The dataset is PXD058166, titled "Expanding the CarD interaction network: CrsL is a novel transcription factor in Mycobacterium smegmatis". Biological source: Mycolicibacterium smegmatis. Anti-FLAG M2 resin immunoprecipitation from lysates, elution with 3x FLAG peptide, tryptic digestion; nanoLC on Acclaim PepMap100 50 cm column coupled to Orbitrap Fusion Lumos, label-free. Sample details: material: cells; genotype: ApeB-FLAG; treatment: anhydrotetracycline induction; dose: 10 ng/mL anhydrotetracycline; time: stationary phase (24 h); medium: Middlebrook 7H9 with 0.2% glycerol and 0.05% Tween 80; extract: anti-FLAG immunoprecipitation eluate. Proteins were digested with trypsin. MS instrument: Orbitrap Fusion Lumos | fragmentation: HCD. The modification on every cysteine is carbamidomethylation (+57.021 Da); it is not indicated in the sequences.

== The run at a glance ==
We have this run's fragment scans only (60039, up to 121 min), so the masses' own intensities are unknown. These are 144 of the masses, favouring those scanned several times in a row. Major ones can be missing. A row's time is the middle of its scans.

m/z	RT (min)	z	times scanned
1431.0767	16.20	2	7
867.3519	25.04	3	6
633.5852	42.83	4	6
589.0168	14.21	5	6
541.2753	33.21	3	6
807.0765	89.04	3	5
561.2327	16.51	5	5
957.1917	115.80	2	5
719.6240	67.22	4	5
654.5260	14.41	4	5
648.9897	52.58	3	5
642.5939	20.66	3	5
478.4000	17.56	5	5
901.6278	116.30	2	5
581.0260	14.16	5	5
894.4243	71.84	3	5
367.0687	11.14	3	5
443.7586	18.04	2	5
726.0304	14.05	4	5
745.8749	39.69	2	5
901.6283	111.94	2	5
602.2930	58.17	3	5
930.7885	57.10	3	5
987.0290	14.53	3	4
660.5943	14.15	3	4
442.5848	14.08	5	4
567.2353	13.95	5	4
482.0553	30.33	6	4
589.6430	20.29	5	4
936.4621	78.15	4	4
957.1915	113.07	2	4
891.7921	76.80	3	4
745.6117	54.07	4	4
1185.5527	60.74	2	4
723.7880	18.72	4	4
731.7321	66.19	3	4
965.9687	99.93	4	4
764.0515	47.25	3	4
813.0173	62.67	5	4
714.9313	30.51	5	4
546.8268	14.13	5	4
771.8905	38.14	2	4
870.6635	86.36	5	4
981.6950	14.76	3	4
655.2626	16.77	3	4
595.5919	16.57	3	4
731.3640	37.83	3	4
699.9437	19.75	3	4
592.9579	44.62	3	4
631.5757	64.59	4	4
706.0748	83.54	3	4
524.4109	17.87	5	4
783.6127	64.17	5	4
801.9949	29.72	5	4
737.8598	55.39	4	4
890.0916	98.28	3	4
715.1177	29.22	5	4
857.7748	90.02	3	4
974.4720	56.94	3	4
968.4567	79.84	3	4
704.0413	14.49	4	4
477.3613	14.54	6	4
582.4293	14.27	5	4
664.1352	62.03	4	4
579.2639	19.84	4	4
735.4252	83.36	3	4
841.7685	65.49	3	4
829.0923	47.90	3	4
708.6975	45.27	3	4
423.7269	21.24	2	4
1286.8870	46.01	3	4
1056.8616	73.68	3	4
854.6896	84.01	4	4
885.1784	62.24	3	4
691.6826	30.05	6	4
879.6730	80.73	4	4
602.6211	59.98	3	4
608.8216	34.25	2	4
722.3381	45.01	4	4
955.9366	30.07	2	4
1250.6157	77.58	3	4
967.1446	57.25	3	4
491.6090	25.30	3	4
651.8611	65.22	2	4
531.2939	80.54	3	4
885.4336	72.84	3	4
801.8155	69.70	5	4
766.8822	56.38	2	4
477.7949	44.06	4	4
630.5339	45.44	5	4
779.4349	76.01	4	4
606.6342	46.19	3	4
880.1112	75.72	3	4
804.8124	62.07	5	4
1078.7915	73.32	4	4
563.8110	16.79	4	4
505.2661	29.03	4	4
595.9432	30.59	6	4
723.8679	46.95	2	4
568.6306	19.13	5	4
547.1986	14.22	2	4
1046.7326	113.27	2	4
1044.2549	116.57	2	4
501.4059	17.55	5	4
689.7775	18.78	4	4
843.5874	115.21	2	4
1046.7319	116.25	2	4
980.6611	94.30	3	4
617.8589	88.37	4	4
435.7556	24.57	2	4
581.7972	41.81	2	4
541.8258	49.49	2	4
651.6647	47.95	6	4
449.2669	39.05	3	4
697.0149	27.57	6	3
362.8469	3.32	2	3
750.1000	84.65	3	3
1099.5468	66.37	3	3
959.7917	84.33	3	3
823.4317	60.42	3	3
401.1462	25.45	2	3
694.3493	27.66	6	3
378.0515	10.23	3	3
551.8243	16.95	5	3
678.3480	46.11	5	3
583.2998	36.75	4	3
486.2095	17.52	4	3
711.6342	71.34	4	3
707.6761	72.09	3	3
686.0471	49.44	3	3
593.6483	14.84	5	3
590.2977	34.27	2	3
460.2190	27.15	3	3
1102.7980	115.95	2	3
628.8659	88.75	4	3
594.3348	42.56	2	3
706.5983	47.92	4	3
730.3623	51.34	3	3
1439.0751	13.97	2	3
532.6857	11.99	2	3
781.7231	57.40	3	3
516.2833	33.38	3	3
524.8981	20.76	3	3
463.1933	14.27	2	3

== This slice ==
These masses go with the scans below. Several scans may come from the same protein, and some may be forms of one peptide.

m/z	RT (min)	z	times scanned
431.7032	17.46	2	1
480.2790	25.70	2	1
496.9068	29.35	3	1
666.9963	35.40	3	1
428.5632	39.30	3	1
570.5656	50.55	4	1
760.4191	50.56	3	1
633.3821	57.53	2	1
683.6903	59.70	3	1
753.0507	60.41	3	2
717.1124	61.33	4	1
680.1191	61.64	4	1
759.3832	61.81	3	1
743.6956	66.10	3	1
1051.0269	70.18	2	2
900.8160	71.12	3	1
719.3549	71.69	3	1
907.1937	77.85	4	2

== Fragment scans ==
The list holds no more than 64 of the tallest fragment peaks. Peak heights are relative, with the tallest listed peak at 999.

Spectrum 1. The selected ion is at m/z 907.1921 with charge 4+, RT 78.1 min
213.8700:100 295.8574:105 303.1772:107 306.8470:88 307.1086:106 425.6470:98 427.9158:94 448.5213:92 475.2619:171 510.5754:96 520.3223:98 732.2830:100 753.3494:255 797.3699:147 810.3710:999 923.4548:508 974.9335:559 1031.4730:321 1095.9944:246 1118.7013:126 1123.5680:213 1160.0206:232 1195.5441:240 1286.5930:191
Candidate sequences:
1) DGQTPHFTTDLTRYDAELEQALSIIGYDTAGAR (confidence 90%)
Protein: Serine aminopeptidase S33 domain-containing protein (MSMEI_2550, I7FJU5)
Annotated peaks:
213.8700 100 ?
295.8574 105 ?
303.1772 107 y(3)
306.8470 88 ?
307.1086 106 ?
425.6470 98 ?
427.9158 94 ?
448.5213 92 ?
475.2619 171 y(5)
510.5754 96 ?
520.3223 98 ?
732.2830 100 ?
753.3494 255 y(7)
797.3699 147 b(21)^3
810.3710 999 y(8)
923.4548 508 y(9)
974.9335 559 b(17)^2
1031.4730 321 b(18)^2
1095.9944 246 b(19)^2
1118.7013 126 ?
1123.5680 213 y(11)
1160.0206 232 b(20)^2
1195.5441 240 b(21)^2
1286.5930 191 b(23)-H2O^2

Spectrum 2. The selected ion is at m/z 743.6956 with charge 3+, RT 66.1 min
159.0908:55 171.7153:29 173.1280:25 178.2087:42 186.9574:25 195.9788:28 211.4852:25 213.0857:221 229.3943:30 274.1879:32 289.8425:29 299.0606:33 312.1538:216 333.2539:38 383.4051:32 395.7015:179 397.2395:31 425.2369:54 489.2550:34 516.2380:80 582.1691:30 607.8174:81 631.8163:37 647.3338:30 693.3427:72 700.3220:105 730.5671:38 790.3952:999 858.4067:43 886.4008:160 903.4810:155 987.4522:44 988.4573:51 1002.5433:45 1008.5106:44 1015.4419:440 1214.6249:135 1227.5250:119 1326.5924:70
Candidate sequences:
1) [+42.0106]-TSREPSWEPDVLPGFWQR (confidence 99%)
Protein: Serine aminopeptidase S33 domain-containing protein (MSMEI_2550, I7FJU5)
Annotated peaks:
159.0908 55 imm W
171.7153 29 ?
173.1280 25 ?
178.2087 42 ?
186.9574 25 ?
195.9788 28 ?
211.4852 25 ?
213.0857 221 b(2)-H2O
229.3943 30 ?
274.1879 32 ?
289.8425 29 ?
299.0606 33 ?
312.1538 216 PDV internal
333.2539 38 ?
383.4051 32 ?
395.7015 179 y(6)^2
397.2395 31 ?
425.2369 54 PDVL internal
489.2550 34 y(3)
516.2380 80 b(4)
582.1691 30 ?
607.8174 81 y(10)^2
631.8163 37 ?
647.3338 30 ?
693.3427 72 y(5)
700.3220 105 b(6)
730.5671 38 ?
790.3952 999 y(6)
858.4067 43 a(7)
886.4008 160 b(7)
903.4810 155 y(7)
987.4522 44 a(8)
988.4573 51 a(8) iso1
1002.5433 45 y(8)
1008.5106 44 ?
1015.4419 440 b(8)
1214.6249 135 y(10)
1227.5250 119 b(10)
1326.5924 70 b(11)

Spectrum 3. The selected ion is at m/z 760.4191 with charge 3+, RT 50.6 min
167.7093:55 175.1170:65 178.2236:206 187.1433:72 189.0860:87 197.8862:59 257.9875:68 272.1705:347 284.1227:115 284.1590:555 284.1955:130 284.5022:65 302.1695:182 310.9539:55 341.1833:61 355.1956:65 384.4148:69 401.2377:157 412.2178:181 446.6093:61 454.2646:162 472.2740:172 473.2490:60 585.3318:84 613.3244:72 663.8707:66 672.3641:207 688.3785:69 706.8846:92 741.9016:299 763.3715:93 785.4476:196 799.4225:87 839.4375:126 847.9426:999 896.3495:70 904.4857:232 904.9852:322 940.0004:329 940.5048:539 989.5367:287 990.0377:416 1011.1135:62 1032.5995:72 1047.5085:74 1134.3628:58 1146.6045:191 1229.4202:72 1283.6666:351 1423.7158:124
Candidate sequences:
1) STIVAIPDAKHDVFLSLAEPR (confidence 99%)
Protein: Serine aminopeptidase S33 domain-containing protein (MSMEI_2550, I7FJU5)
Annotated peaks:
167.7093 55 ?
175.1170 65 y(1)
178.2236 206 ?
187.1433 72 ?
189.0860 87 b(2)
197.8862 59 ?
257.9875 68 ?
272.1705 347 y(2)
284.1227 115 PDA internal
284.1590 555 b(3)-H2O
284.1955 130 IVA internal
284.5022 65 ?
302.1695 182 b(3)
310.9539 55 ?
341.1833 61 ?
355.1956 65 ?
384.4148 69 ?
401.2377 157 b(4)
412.2178 181 PDAK internal
446.6093 61 ?
454.2646 162 b(5)-H2O
472.2740 172 b(5)
473.2490 60 ?
585.3318 84 y(5)
613.3244 72 ?
663.8707 66 ?
672.3641 207 y(6)
688.3785 69 ?
706.8846 92 ?
741.9016 299 y(13)^2
763.3715 93 ?
785.4476 196 y(7)
799.4225 87 y(14)^2
839.4375 126 b(16)-NH3^2
847.9426 999 ?
896.3495 70 ?
904.4857 232 ?
904.9852 322 ?
940.0004 329 y(17)^2
940.5048 539 y(17)^2 iso1
989.5367 287 y(18)^2
990.0377 416 y(18)^2 iso1
1011.1135 62 ?
1032.5995 72 ?
1047.5085 74 ?
1134.3628 58 ?
1146.6045 191 y(10)
1229.4202 72 ?
1283.6666 351 y(11)
1423.7158 124 ?

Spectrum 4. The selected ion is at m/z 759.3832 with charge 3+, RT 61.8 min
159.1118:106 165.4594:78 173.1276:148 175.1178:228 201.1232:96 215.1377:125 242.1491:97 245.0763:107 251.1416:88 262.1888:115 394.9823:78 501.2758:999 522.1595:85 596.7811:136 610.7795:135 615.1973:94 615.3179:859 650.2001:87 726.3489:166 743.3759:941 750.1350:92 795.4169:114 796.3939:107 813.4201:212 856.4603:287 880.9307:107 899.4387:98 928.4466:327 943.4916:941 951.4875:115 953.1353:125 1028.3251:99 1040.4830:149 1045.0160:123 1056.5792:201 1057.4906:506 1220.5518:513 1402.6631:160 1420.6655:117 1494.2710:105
Candidate sequences:
1) ELDRWLDEYLSLQNPTQR (confidence 99%)
Protein: Serine aminopeptidase S33 domain-containing protein (MSMEI_2550, I7FJU5)
Annotated peaks:
159.1118 106 ?
165.4594 78 ?
173.1276 148 LS-CO internal
175.1178 228 y(1)
201.1232 96 LS internal
215.1377 125 a(2)
242.1491 97 LQ internal
245.0763 107 DE internal
251.1416 88 y(4)^2
262.1888 115 ?
394.9823 78 ?
501.2758 999 y(4)
522.1595 85 ?
596.7811 136 ?
610.7795 135 b(9)^2
615.1973 94 ?
615.3179 859 y(5)
650.2001 87 ?
726.3489 166 y(6)-NH3
743.3759 941 y(6)
750.1350 92 ?
795.4169 114 b(6)-H2O
796.3939 107 b(6)-NH3
813.4201 212 b(6)
856.4603 287 y(7)
880.9307 107 ?
899.4387 98 ?
928.4466 327 b(7)
943.4916 941 y(8)
951.4875 115 ?
953.1353 125 ?
1028.3251 99 ?
1040.4830 149 ?
1045.0160 123 ?
1056.5792 201 y(9)
1057.4906 506 b(8)
1220.5518 513 b(9)
1402.6631 160 b(11)-H2O
1420.6655 117 b(11)
1494.2710 105 ?

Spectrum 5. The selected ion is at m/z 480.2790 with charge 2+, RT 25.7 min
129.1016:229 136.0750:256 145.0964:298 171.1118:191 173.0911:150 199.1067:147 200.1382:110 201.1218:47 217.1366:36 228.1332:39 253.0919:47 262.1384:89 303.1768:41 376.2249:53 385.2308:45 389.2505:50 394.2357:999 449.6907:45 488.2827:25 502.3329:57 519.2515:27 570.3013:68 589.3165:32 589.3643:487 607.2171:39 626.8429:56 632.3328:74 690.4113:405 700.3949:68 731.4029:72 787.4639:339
Candidate sequences:
1) TAPTSLTLR (confidence 99%)
Protein: Serine aminopeptidase S33 domain-containing protein (MSMEI_2550, I7FJU5)
Annotated peaks:
129.1016 229 ?
136.0750 256 ?
145.0964 298 a(2)
171.1118 191 PT-CO internal
173.0911 150 b(2)
199.1067 147 PT internal
200.1382 110 ?
201.1218 47 SL internal
217.1366 36 ?
228.1332 39 ?
253.0919 47 ?
262.1384 89 ?
303.1768 41 ?
376.2249 53 ?
385.2308 45 y(7)-H2O^2
389.2505 50 y(3)
394.2357 999 y(7)^2
449.6907 45 ?
488.2827 25 ?
502.3329 57 y(4)
519.2515 27 ?
570.3013 68 ?
589.3165 32 ?
589.3643 487 y(5)
607.2171 39 ?
626.8429 56 ?
632.3328 74 ?
690.4113 405 y(6)
700.3949 68 ?
731.4029 72 ?
787.4639 339 y(7)

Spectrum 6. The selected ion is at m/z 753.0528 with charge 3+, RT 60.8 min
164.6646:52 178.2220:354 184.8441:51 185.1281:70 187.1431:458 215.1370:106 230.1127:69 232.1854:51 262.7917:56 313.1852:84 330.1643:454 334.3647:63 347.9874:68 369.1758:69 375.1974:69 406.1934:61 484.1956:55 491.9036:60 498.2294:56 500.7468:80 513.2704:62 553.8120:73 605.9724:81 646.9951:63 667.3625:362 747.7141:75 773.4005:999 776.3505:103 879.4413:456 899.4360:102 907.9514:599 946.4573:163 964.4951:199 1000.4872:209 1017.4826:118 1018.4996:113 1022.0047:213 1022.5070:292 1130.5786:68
Candidate sequences:
1) TIDLGPDPDGEGDLFATLVRR (confidence 90%)
Protein: Serine aminopeptidase S33 domain-containing protein (MSMEI_2550, I7FJU5)
Annotated peaks:
164.6646 52 ?
178.2220 354 ?
184.8441 51 ?
185.1281 70 ?
187.1431 458 a(2)
215.1370 106 b(2)
230.1127 69 ?
232.1854 51 ?
262.7917 56 ?
313.1852 84 ?
330.1643 454 b(3)
334.3647 63 ?
347.9874 68 ?
369.1758 69 ?
375.1974 69 ?
406.1934 61 ?
484.1956 55 ?
491.9036 60 ?
498.2294 56 ?
500.7468 80 ?
513.2704 62 ?
553.8120 73 ?
605.9724 81 ?
646.9951 63 ?
667.3625 362 y(12)^2
747.7141 75 ?
773.4005 999 y(14)^2
776.3505 103 ?
879.4413 456 y(16)^2
899.4360 102 y(17)-NH3^2
907.9514 599 y(17)^2
946.4573 163 ?
964.4951 199 y(18)^2
1000.4872 209 ?
1017.4826 118 ?
1018.4996 113 ?
1022.0047 213 y(19)^2
1022.5070 292 y(19)^2 iso1
1130.5786 68 ?
Likely co-fragmented peptide: LAQAGAELGLTVIAGINESAGNGK, charge 3, m/z 752.07; its peaks: b(2) 185.13, b(3) 313.19, y(4) 375.20, y(8) 776.35, y(10) 946.46, y(12) 1130.58

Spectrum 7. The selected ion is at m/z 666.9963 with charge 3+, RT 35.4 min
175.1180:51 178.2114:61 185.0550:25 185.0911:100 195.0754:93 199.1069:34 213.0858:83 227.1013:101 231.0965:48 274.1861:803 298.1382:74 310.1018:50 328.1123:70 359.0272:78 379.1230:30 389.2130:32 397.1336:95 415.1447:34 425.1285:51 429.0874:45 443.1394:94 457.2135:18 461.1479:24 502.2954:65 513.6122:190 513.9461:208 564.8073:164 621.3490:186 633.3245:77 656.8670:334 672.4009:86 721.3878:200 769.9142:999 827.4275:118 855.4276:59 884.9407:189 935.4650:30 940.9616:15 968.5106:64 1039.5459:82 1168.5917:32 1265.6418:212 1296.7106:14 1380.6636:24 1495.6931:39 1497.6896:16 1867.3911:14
Candidate sequences:
1) ETDDPEAIQRGDAVLDVR (confidence 99%)
Protein: Serine aminopeptidase S33 domain-containing protein (MSMEI_2550, I7FJU5)
Annotated peaks:
175.1180 51 y(1)
178.2114 61 ?
185.0550 25 ?
185.0911 100 ?
195.0754 93 ?
199.1069 34 PE-CO internal
213.0858 83 b(2)-H2O
227.1013 101 PE internal
231.0965 48 b(2)
274.1861 803 y(2)
298.1382 74 PEA internal
310.1018 50 ?
328.1123 70 b(3)-H2O
359.0272 78 ?
379.1230 30 ?
389.2130 32 y(3)
397.1336 95 ?
415.1447 34 ?
425.1285 51 ?
429.0874 45 ?
443.1394 94 b(4)-H2O
457.2135 18 QRGD internal
461.1479 24 b(4)
502.2954 65 y(4)
513.6122 190 ?
513.9461 208 ?
564.8073 164 y(10)^2
621.3490 186 y(11)^2
633.3245 77 ?
656.8670 334 y(12)^2
672.4009 86 y(6)
721.3878 200 y(13)^2
769.9142 999 y(14)^2
827.4275 118 y(15)^2
855.4276 59 ?
884.9407 189 y(16)^2
935.4650 30 y(17)^2
940.9616 15 ?
968.5106 64 ?
1039.5459 82 ?
1168.5917 32 ?
1265.6418 212 ?
1296.7106 14 ?
1380.6636 24 ?
1495.6931 39 ?
1497.6896 16 ?
1867.3911 14 ?

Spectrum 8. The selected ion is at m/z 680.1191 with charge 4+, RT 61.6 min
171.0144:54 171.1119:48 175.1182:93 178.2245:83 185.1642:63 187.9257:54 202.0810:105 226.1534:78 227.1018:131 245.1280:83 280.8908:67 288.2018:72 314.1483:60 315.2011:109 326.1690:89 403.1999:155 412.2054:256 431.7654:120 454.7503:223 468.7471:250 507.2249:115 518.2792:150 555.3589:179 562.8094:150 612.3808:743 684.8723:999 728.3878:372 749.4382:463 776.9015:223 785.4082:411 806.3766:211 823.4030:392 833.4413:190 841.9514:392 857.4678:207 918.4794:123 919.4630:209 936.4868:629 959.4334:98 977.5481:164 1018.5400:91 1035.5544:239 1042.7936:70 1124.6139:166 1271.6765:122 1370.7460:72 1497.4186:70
Candidate sequences:
1) QATHNITGLVLNSPFFDLHGPGILR (confidence 99%)
Protein: Serine aminopeptidase S33 domain-containing protein (MSMEI_2550, I7FJU5)
Annotated peaks:
171.0144 54 ?
171.1119 48 GL internal
175.1182 93 y(1)
178.2245 83 ?
185.1642 63 ?
187.9257 54 ?
202.0810 105 NS internal
226.1534 78 ?
227.1018 131 ?
245.1280 83 PF internal
280.8908 67 ?
288.2018 72 y(2)
314.1483 60 ?
315.2011 109 ?
326.1690 89 ?
403.1999 155 b(8)-H2O^2
412.2054 256 b(8)^2
431.7654 120 y(8)^2
454.7503 223 ?
468.7471 250 b(9)^2
507.2249 115 PFFD internal
518.2792 150 b(10)^2
555.3589 179 y(5)
562.8094 150 y(10)^2
612.3808 743 y(6)
684.8723 999 y(12)^2
728.3878 372 y(13)^2
749.4382 463 y(7)
776.9015 223 y(14)-NH3^2
785.4082 411 y(14)^2
806.3766 211 b(8)-NH3
823.4030 392 b(8)
833.4413 190 y(15)-NH3^2
841.9514 392 y(15)^2
857.4678 207 ?
918.4794 123 b(9)-H2O
919.4630 209 b(9)-NH3
936.4868 629 b(9)
959.4334 98 ?
977.5481 164 y(9)
1018.5400 91 ?
1035.5544 239 b(10)
1042.7936 70 ?
1124.6139 166 y(10)
1271.6765 122 y(11)
1370.7460 72 ?
1497.4186 70 ?

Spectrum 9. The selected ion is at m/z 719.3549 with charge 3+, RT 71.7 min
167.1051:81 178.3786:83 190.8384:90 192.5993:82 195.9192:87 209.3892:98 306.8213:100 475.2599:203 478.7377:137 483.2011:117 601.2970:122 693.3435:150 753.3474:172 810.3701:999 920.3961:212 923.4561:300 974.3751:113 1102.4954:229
Relative to scan 1, the neutral mass is about 1469.70 Da lighter. Shared peaks include scan 1's y(5), y(7), y(8) and y(9).
Candidate sequences:
1) YDAELEQALSIIGYDTAGAR (confidence 90%)
Protein: Serine aminopeptidase S33 domain-containing protein (MSMEI_2550, I7FJU5)
Annotated peaks:
167.1051 81 ?
178.3786 83 ?
190.8384 90 ?
192.5993 82 ?
195.9192 87 ?
209.3892 98 ?
306.8213 100 ?
475.2599 203 y(5)
478.7377 137 ?
483.2011 117 ?
601.2970 122 ?
693.3435 150 ?
753.3474 172 y(7)
810.3701 999 y(8)
920.3961 212 b(8)
923.4561 300 y(9)
974.3751 113 ?
1102.4954 229 b(10)-H2O

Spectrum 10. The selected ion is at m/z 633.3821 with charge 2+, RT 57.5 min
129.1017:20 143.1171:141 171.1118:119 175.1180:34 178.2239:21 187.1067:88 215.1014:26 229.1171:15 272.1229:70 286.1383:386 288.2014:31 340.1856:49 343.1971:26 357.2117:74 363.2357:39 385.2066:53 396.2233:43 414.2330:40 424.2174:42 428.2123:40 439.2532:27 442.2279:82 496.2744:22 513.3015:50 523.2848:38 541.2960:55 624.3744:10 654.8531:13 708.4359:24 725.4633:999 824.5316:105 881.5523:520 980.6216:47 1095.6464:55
Candidate sequences:
1) GLDVGVPNLILR (confidence 99%)
Protein: Serine aminopeptidase S33 domain-containing protein (MSMEI_2550, I7FJU5)
Annotated peaks:
129.1017 20 ?
143.1171 141 a(2)
171.1118 119 b(2)
175.1180 34 y(1)
178.2239 21 ?
187.1067 88 DV-CO internal
215.1014 26 DV internal
229.1171 15 LD internal
272.1229 70 DVG internal
286.1383 386 b(3)
288.2014 31 y(2)
340.1856 49 ?
343.1971 26 ?
357.2117 74 a(4)
363.2357 39 y(6)^2
385.2066 53 b(4)
396.2233 43 ?
414.2330 40 a(5)
424.2174 42 b(5)-H2O
428.2123 40 ?
439.2532 27 ?
442.2279 82 b(5)
496.2744 22 ?
513.3015 50 a(6)
523.2848 38 b(6)-H2O
541.2960 55 b(6)
624.3744 10 precursor-H2O^2
654.8531 13 ?
708.4359 24 y(6)-NH3
725.4633 999 y(6)
824.5316 105 y(7)
881.5523 520 y(8)
980.6216 47 y(9)
1095.6464 55 y(10)

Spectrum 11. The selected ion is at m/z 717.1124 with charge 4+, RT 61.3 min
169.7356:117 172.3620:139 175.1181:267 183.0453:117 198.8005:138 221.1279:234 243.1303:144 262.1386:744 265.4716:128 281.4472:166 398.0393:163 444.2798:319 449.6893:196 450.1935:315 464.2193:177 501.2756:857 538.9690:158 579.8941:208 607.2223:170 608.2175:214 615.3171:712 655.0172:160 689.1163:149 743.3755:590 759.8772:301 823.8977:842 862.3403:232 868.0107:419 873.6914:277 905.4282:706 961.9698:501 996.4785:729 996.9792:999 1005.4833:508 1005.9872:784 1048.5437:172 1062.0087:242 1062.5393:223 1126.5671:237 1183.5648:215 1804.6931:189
Against scan 4, this peptide measures about 589.29 Da heavier. Recurring here: scan 4's y(1), y(4), y(5) and y(6). Shifted by that mass, divided by the ion's charge: that scan's b(9)^2 to 905.43 (b(14)^2 here).
Candidate sequences:
1) AQAYRELDRWLDEYLSLQNPTQR (confidence 90%)
Protein: Serine aminopeptidase S33 domain-containing protein (MSMEI_2550, I7FJU5)
Annotated peaks:
169.7356 117 ?
172.3620 139 ?
175.1181 267 y(1)
183.0453 117 ?
198.8005 138 ?
221.1279 234 ?
243.1303 144 ?
262.1386 744 ?
265.4716 128 ?
281.4472 166 ?
398.0393 163 ?
444.2798 319 ?
449.6893 196 ?
450.1935 315 ?
464.2193 177 ?
501.2756 857 y(4)
538.9690 158 ?
579.8941 208 ?
607.2223 170 ?
608.2175 214 ?
615.3171 712 y(5)
655.0172 160 ?
689.1163 149 ?
743.3755 590 y(6)
759.8772 301 ?
823.8977 842 b(13)^2
862.3403 232 ?
868.0107 419 ?
873.6914 277 ?
905.4282 706 b(14)^2
961.9698 501 b(15)^2
996.4785 729 b(16)-H2O^2
996.9792 999 b(16)-NH3^2
1005.4833 508 b(16)^2
1005.9872 784 b(16)^2 iso1
1048.5437 172 ?
1062.0087 242 ?
1062.5393 223 ?
1126.5671 237 ?
1183.5648 215 ?
1804.6931 189 ?

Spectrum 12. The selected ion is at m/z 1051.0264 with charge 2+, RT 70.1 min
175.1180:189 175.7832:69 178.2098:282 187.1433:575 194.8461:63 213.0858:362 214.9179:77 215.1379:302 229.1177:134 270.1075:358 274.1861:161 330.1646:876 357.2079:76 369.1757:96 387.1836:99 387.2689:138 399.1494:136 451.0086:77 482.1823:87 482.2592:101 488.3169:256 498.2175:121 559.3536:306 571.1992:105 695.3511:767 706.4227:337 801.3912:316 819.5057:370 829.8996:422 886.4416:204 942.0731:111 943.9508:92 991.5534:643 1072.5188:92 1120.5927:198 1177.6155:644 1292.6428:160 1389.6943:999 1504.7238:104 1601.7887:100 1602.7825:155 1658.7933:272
Against scan 6, the neutral mass is about 156.10 Da lighter. Recurring here: scan 6's b(2) and b(3). Shifted by that mass, divided by the ion's charge: scan 6's y(14)^2 to 695.35 (y(13)^2 here), y(16)^2 to 801.39 (y(15)^2 here), y(17)^2 to 829.90 (y(16)^2 here), y(18)^2 to 886.44 (y(17)^2 here), y(19)^2 to 943.95 (y(18)^2 here).
Candidate sequences:
1) TIDLGPDPDGEGDLFATLVR (confidence 99%)
Protein: Serine aminopeptidase S33 domain-containing protein (MSMEI_2550, I7FJU5)
Annotated peaks:
175.1180 189 y(1)
175.7832 69 ?
178.2098 282 ?
187.1433 575 a(2)
194.8461 63 ?
213.0858 362 PD internal
214.9179 77 ?
215.1379 302 b(2)
229.1177 134 ID internal
270.1075 358 GPD internal
274.1861 161 y(2)
330.1646 876 b(3)
357.2079 76 ?
369.1757 96 ?
387.1836 99 ?
387.2689 138 y(3)
399.1494 136 PDGE internal
451.0086 77 ?
482.1823 87 PDPDG internal
482.2592 101 b(5)-H2O
488.3169 256 y(4)
498.2175 121 ?
559.3536 306 y(5)
571.1992 105 PDGEGD internal
695.3511 767 y(13)^2
706.4227 337 y(6)
801.3912 316 y(15)^2
819.5057 370 y(7)
829.8996 422 y(16)^2
886.4416 204 y(17)^2
942.0731 111 ?
943.9508 92 y(18)^2
991.5534 643 y(9)
1072.5188 92 ?
1120.5927 198 y(10)
1177.6155 644 y(11)
1292.6428 160 y(12)
1389.6943 999 y(13)
1504.7238 104 y(14)
1601.7887 100 ?
1602.7825 155 ?
1658.7933 272 y(16)

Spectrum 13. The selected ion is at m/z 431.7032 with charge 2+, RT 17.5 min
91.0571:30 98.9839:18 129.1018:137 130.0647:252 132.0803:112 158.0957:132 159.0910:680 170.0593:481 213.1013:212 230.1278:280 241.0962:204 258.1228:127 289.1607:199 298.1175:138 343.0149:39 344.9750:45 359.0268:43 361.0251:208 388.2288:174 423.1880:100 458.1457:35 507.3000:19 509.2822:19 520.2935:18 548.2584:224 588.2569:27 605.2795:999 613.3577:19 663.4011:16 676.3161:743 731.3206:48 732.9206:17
Candidate sequences:
1) WAGCVGGR (confidence 99%)
Protein: Serine aminopeptidase S33 domain-containing protein (MSMEI_2550, I7FJU5)
Annotated peaks:
91.0571 30 ?
98.9839 18 ?
129.1018 137 ?
130.0647 252 ?
132.0803 112 ?
158.0957 132 ?
159.0910 680 imm W
170.0593 481 ?
213.1013 212 ?
230.1278 280 a(2)
241.0962 204 ?
258.1228 127 b(2)
289.1607 199 y(3)
298.1175 138 ?
343.0149 39 ?
344.9750 45 ?
359.0268 43 ?
361.0251 208 ?
388.2288 174 y(4)
423.1880 100 precursor-NH3^2
458.1457 35 ?
507.3000 19 ?
509.2822 19 ?
520.2935 18 ?
548.2584 224 y(5)
588.2569 27 y(6)-NH3
605.2795 999 y(6)
613.3577 19 ?
663.4011 16 ?
676.3161 743 y(7)
731.3206 48 ?
732.9206 17 ?

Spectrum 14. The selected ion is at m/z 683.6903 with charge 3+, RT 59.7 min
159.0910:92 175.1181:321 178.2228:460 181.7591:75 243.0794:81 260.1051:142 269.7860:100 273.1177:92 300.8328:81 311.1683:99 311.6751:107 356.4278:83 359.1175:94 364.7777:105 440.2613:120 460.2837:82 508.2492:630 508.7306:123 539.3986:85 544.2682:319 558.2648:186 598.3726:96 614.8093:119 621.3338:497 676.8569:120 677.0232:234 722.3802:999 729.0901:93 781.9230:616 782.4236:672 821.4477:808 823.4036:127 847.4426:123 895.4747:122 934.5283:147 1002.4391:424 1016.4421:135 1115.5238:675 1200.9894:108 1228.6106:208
Candidate sequences:
1) VCLYGHSAGGLIVTLFADR (confidence 90%)
Protein: Serine aminopeptidase S33 domain-containing protein (MSMEI_2550, I7FJU5)
Annotated peaks:
159.0910 92 ?
175.1181 321 y(1)
178.2228 460 ?
181.7591 75 ?
243.0794 81 ?
260.1051 142 b(2)
269.7860 100 ?
273.1177 92 y(2)-NH3
300.8328 81 ?
311.1683 99 y(5)^2
311.6751 107 ?
356.4278 83 ?
359.1175 94 ?
364.7777 105 ?
440.2613 120 ?
460.2837 82 ?
508.2492 630 y(4)
508.7306 123 ?
539.3986 85 ?
544.2682 319 ?
558.2648 186 b(11)^2
598.3726 96 ?
614.8093 119 b(12)^2
621.3338 497 y(5)
676.8569 120 ?
677.0232 234 ?
722.3802 999 y(6)
729.0901 93 ?
781.9230 616 ?
782.4236 672 ?
821.4477 808 y(7)
823.4036 127 ?
847.4426 123 ?
895.4747 122 y(17)^2
934.5283 147 y(8)
1002.4391 424 b(10)
1016.4421 135 ?
1115.5238 675 b(11)
1200.9894 108 ?
1228.6106 208 b(12)

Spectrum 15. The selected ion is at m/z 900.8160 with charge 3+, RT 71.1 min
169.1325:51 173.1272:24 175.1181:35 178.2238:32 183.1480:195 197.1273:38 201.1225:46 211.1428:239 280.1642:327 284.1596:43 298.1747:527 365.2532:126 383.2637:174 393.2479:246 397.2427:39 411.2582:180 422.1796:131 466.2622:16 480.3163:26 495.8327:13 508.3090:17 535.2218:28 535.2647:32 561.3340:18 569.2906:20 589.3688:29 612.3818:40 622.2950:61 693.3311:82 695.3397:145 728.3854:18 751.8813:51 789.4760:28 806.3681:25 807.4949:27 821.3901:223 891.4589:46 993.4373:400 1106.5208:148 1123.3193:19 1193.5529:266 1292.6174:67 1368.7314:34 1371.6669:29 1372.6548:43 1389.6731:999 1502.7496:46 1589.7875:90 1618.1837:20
Compared with scan 8, the neutral mass is about 17.02 Da lighter. Recurring here: scan 8's y(1), y(6) and y(13)^2. Moved by the same mass: scan 8's b(8) to 806.37.
Candidate sequences:
1) [-17.0265]-QATHNITGLVLNSPFFDLHGPGILR (confidence 90%)
Protein: Serine aminopeptidase S33 domain-containing protein (MSMEI_2550, I7FJU5)
Annotated peaks:
169.1325 51 ?
173.1272 24 ?
175.1181 35 y(1)
178.2238 32 ?
183.1480 195 ?
197.1273 38 ?
201.1225 46 ?
211.1428 239 ?
280.1642 327 ?
284.1596 43 ?
298.1747 527 ?
365.2532 126 ?
383.2637 174 ?
393.2479 246 ?
397.2427 39 ?
411.2582 180 ?
422.1796 131 ?
466.2622 16 ?
480.3163 26 ?
495.8327 13 ?
508.3090 17 ?
535.2218 28 b(5)
535.2647 32 ?
561.3340 18 ?
569.2906 20 ?
589.3688 29 ?
612.3818 40 y(6)
622.2950 61 ?
693.3311 82 ?
695.3397 145 ?
728.3854 18 y(13)^2
751.8813 51 ?
789.4760 28 ?
806.3681 25 b(8)
807.4949 27 ?
821.3901 223 ?
891.4589 46 ?
993.4373 400 ?
1106.5208 148 ?
1123.3193 19 ?
1193.5529 266 ?
1292.6174 67 ?
1368.7314 34 y(12)
1371.6669 29 ?
1372.6548 43 ?
1389.6731 999 ?
1502.7496 46 ?
1589.7875 90 ?
1618.1837 20 ?

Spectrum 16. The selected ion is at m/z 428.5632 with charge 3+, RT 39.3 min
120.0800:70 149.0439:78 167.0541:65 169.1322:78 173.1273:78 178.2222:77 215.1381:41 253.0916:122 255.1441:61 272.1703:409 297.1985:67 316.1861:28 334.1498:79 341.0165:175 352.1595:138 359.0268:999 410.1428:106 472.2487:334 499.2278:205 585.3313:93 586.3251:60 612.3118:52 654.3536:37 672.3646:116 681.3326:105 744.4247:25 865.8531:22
Against scan 3, the neutral mass is about 995.57 Da lighter. Shared peaks include scan 3's y(2), y(5) and y(6).
Candidate sequences:
1) HDVFLSLAEPR (confidence 99%)
Protein: Serine aminopeptidase S33 domain-containing protein (MSMEI_2550, I7FJU5)
Annotated peaks:
120.0800 70 imm F
149.0439 78 ?
167.0541 65 ?
169.1322 78 ?
173.1273 78 ?
178.2222 77 ?
215.1381 41 ?
253.0916 122 b(2)
255.1441 61 y(2)-NH3
272.1703 409 y(2)
297.1985 67 ?
316.1861 28 ?
334.1498 79 b(3)-H2O
341.0165 175 ?
352.1595 138 b(3)
359.0268 999 ?
410.1428 106 ?
472.2487 334 y(4)
499.2278 205 b(4)
585.3313 93 y(5)
586.3251 60 ?
612.3118 52 b(5)
654.3536 37 y(6)-H2O
672.3646 116 y(6)
681.3326 105 b(6)-H2O
744.4247 25 ?
865.8531 22 ?

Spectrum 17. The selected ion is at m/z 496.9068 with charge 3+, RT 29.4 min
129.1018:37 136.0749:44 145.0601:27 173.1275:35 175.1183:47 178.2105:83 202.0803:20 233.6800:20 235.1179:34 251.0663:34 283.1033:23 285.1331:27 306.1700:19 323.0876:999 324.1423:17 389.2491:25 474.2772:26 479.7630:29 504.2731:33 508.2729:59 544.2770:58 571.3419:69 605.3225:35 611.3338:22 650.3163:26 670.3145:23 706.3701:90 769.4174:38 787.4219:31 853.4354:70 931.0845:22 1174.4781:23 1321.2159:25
Candidate sequences:
1) DGQTPHFTTDLTR (confidence 99%)
Protein: Serine aminopeptidase S33 domain-containing protein (MSMEI_2550, I7FJU5)
Annotated peaks:
129.1018 37 ?
136.0749 44 ?
145.0601 27 a(2)
173.1275 35 ?
175.1183 47 y(1)
178.2105 83 ?
202.0803 20 ?
233.6800 20 ?
235.1179 34 ?
251.0663 34 ?
283.1033 23 b(3)-H2O
285.1331 27 ?
306.1700 19 ?
323.0876 999 ?
324.1423 17 ?
389.2491 25 y(3)
474.2772 26 ?
479.7630 29 ?
504.2731 33 y(4)
508.2729 59 ?
544.2770 58 y(9)^2
571.3419 69 ?
605.3225 35 y(5)
611.3338 22 ?
650.3163 26 y(11)-NH3^2
670.3145 23 ?
706.3701 90 y(6)
769.4174 38 ?
787.4219 31 ?
853.4354 70 y(7)
931.0845 22 ?
1174.4781 23 ?
1321.2159 25 ?

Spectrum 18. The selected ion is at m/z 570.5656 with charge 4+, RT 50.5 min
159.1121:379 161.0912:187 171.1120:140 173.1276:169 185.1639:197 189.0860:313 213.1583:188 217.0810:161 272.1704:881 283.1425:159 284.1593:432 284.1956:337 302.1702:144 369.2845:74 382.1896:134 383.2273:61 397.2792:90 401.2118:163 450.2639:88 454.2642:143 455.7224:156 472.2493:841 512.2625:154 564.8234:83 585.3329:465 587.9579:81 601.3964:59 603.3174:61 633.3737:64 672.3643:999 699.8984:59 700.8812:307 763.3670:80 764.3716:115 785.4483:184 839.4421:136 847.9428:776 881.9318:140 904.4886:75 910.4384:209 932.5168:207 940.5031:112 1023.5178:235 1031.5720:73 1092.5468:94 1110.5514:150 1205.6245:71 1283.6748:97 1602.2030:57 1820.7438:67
Same neutral mass as scan 3, at another charge and at about the same time. The peaks in common include scan 3's b(2), b(3), y(2), y(5), y(6), y(7) and y(11).
Candidate sequences:
1) STIVAIPDAKHDVFLSLAEPR (confidence 99%)
Protein: Serine aminopeptidase S33 domain-containing protein (MSMEI_2550, I7FJU5)
Annotated peaks:
159.1121 379 ?
161.0912 187 a(2)
171.1120 140 VA internal
173.1276 169 ?
185.1639 197 IV-CO internal
189.0860 313 b(2)
213.1583 188 IV internal
217.0810 161 ?
272.1704 881 y(2)
283.1425 159 ?
284.1593 432 b(3)-H2O
284.1956 337 IVA internal
302.1702 144 b(3)
369.2845 74 ?
382.1896 134 ?
383.2273 61 b(4)-H2O
397.2792 90 IVAI internal
401.2118 163 y(3)
450.2639 88 ?
454.2642 143 b(5)-H2O
455.7224 156 ?
472.2493 841 y(4)
512.2625 154 ?
564.8234 83 ?
585.3329 465 y(5)
587.9579 81 ?
601.3964 59 ?
603.3174 61 ?
633.3737 64 ?
672.3643 999 y(6)
699.8984 59 ?
700.8812 307 ?
763.3670 80 ?
764.3716 115 ?
785.4483 184 y(7)
839.4421 136 b(16)-NH3^2
847.9428 776 ?
881.9318 140 ?
904.4886 75 b(17)^2
910.4384 209 ?
932.5168 207 y(8)
940.5031 112 ?
1023.5178 235 ?
1031.5720 73 ?
1092.5468 94 ?
1110.5514 150 ?
1205.6245 71 ?
1283.6748 97 y(11)
1602.2030 57 ?
1820.7438 67 ?

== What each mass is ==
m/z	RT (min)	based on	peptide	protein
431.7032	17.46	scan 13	WAGCVGGR	Serine aminopeptidase S33 domain-containing protein (I7FJU5)
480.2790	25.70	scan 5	TAPTSLTLR	Serine aminopeptidase S33 domain-containing protein (I7FJU5)
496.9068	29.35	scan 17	DGQTPHFTTDLTR	Serine aminopeptidase S33 domain-containing protein (I7FJU5)
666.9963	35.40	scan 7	ETDDPEAIQRGDAVLDVR	Serine aminopeptidase S33 domain-containing protein (I7FJU5)
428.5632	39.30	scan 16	HDVFLSLAEPR	Serine aminopeptidase S33 domain-containing protein (I7FJU5)
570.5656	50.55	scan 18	STIVAIPDAKHDVFLSLAEPR	Serine aminopeptidase S33 domain-containing protein (I7FJU5)
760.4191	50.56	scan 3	STIVAIPDAKHDVFLSLAEPR	Serine aminopeptidase S33 domain-containing protein (I7FJU5)
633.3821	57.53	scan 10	GLDVGVPNLILR	Serine aminopeptidase S33 domain-containing protein (I7FJU5)
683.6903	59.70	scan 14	VCLYGHSAGGLIVTLFADR	Serine aminopeptidase S33 domain-containing protein (I7FJU5)
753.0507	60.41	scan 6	TIDLGPDPDGEGDLFATLVRR	Serine aminopeptidase S33 domain-containing protein (I7FJU5)
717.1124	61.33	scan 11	AQAYRELDRWLDEYLSLQNPTQR	Serine aminopeptidase S33 domain-containing protein (I7FJU5)
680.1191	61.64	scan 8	QATHNITGLVLNSPFFDLHGPGILR	Serine aminopeptidase S33 domain-containing protein (I7FJU5)
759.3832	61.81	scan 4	ELDRWLDEYLSLQNPTQR	Serine aminopeptidase S33 domain-containing protein (I7FJU5)
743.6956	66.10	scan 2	[+42.0106]-TSREPSWEPDVLPGFWQR	Serine aminopeptidase S33 domain-containing protein (I7FJU5)
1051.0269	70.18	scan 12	TIDLGPDPDGEGDLFATLVR	Serine aminopeptidase S33 domain-containing protein (I7FJU5)
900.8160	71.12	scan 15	[-17.0265]-QATHNITGLVLNSPFFDLHGPGILR	Serine aminopeptidase S33 domain-containing protein (I7FJU5)
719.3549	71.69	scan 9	YDAELEQALSIIGYDTAGAR	Serine aminopeptidase S33 domain-containing protein (I7FJU5)
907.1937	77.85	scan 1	DGQTPHFTTDLTRYDAELEQALSIIGYDTAGAR	Serine aminopeptidase S33 domain-containing protein (I7FJU5)

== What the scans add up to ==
- Scans 1, 2, 3, 4, 5, 6, 7, 8, 9, 10, 11, 12, 13, 14, 15, 16, 17 and 18: 16 peptides of Serine aminopeptidase S33 domain-containing protein (MSMEI_2550, I7FJU5). These scans cover residues 43-81, 134-185, 192-225, 288-299, 306-323 and 328-379 of its 384 residues.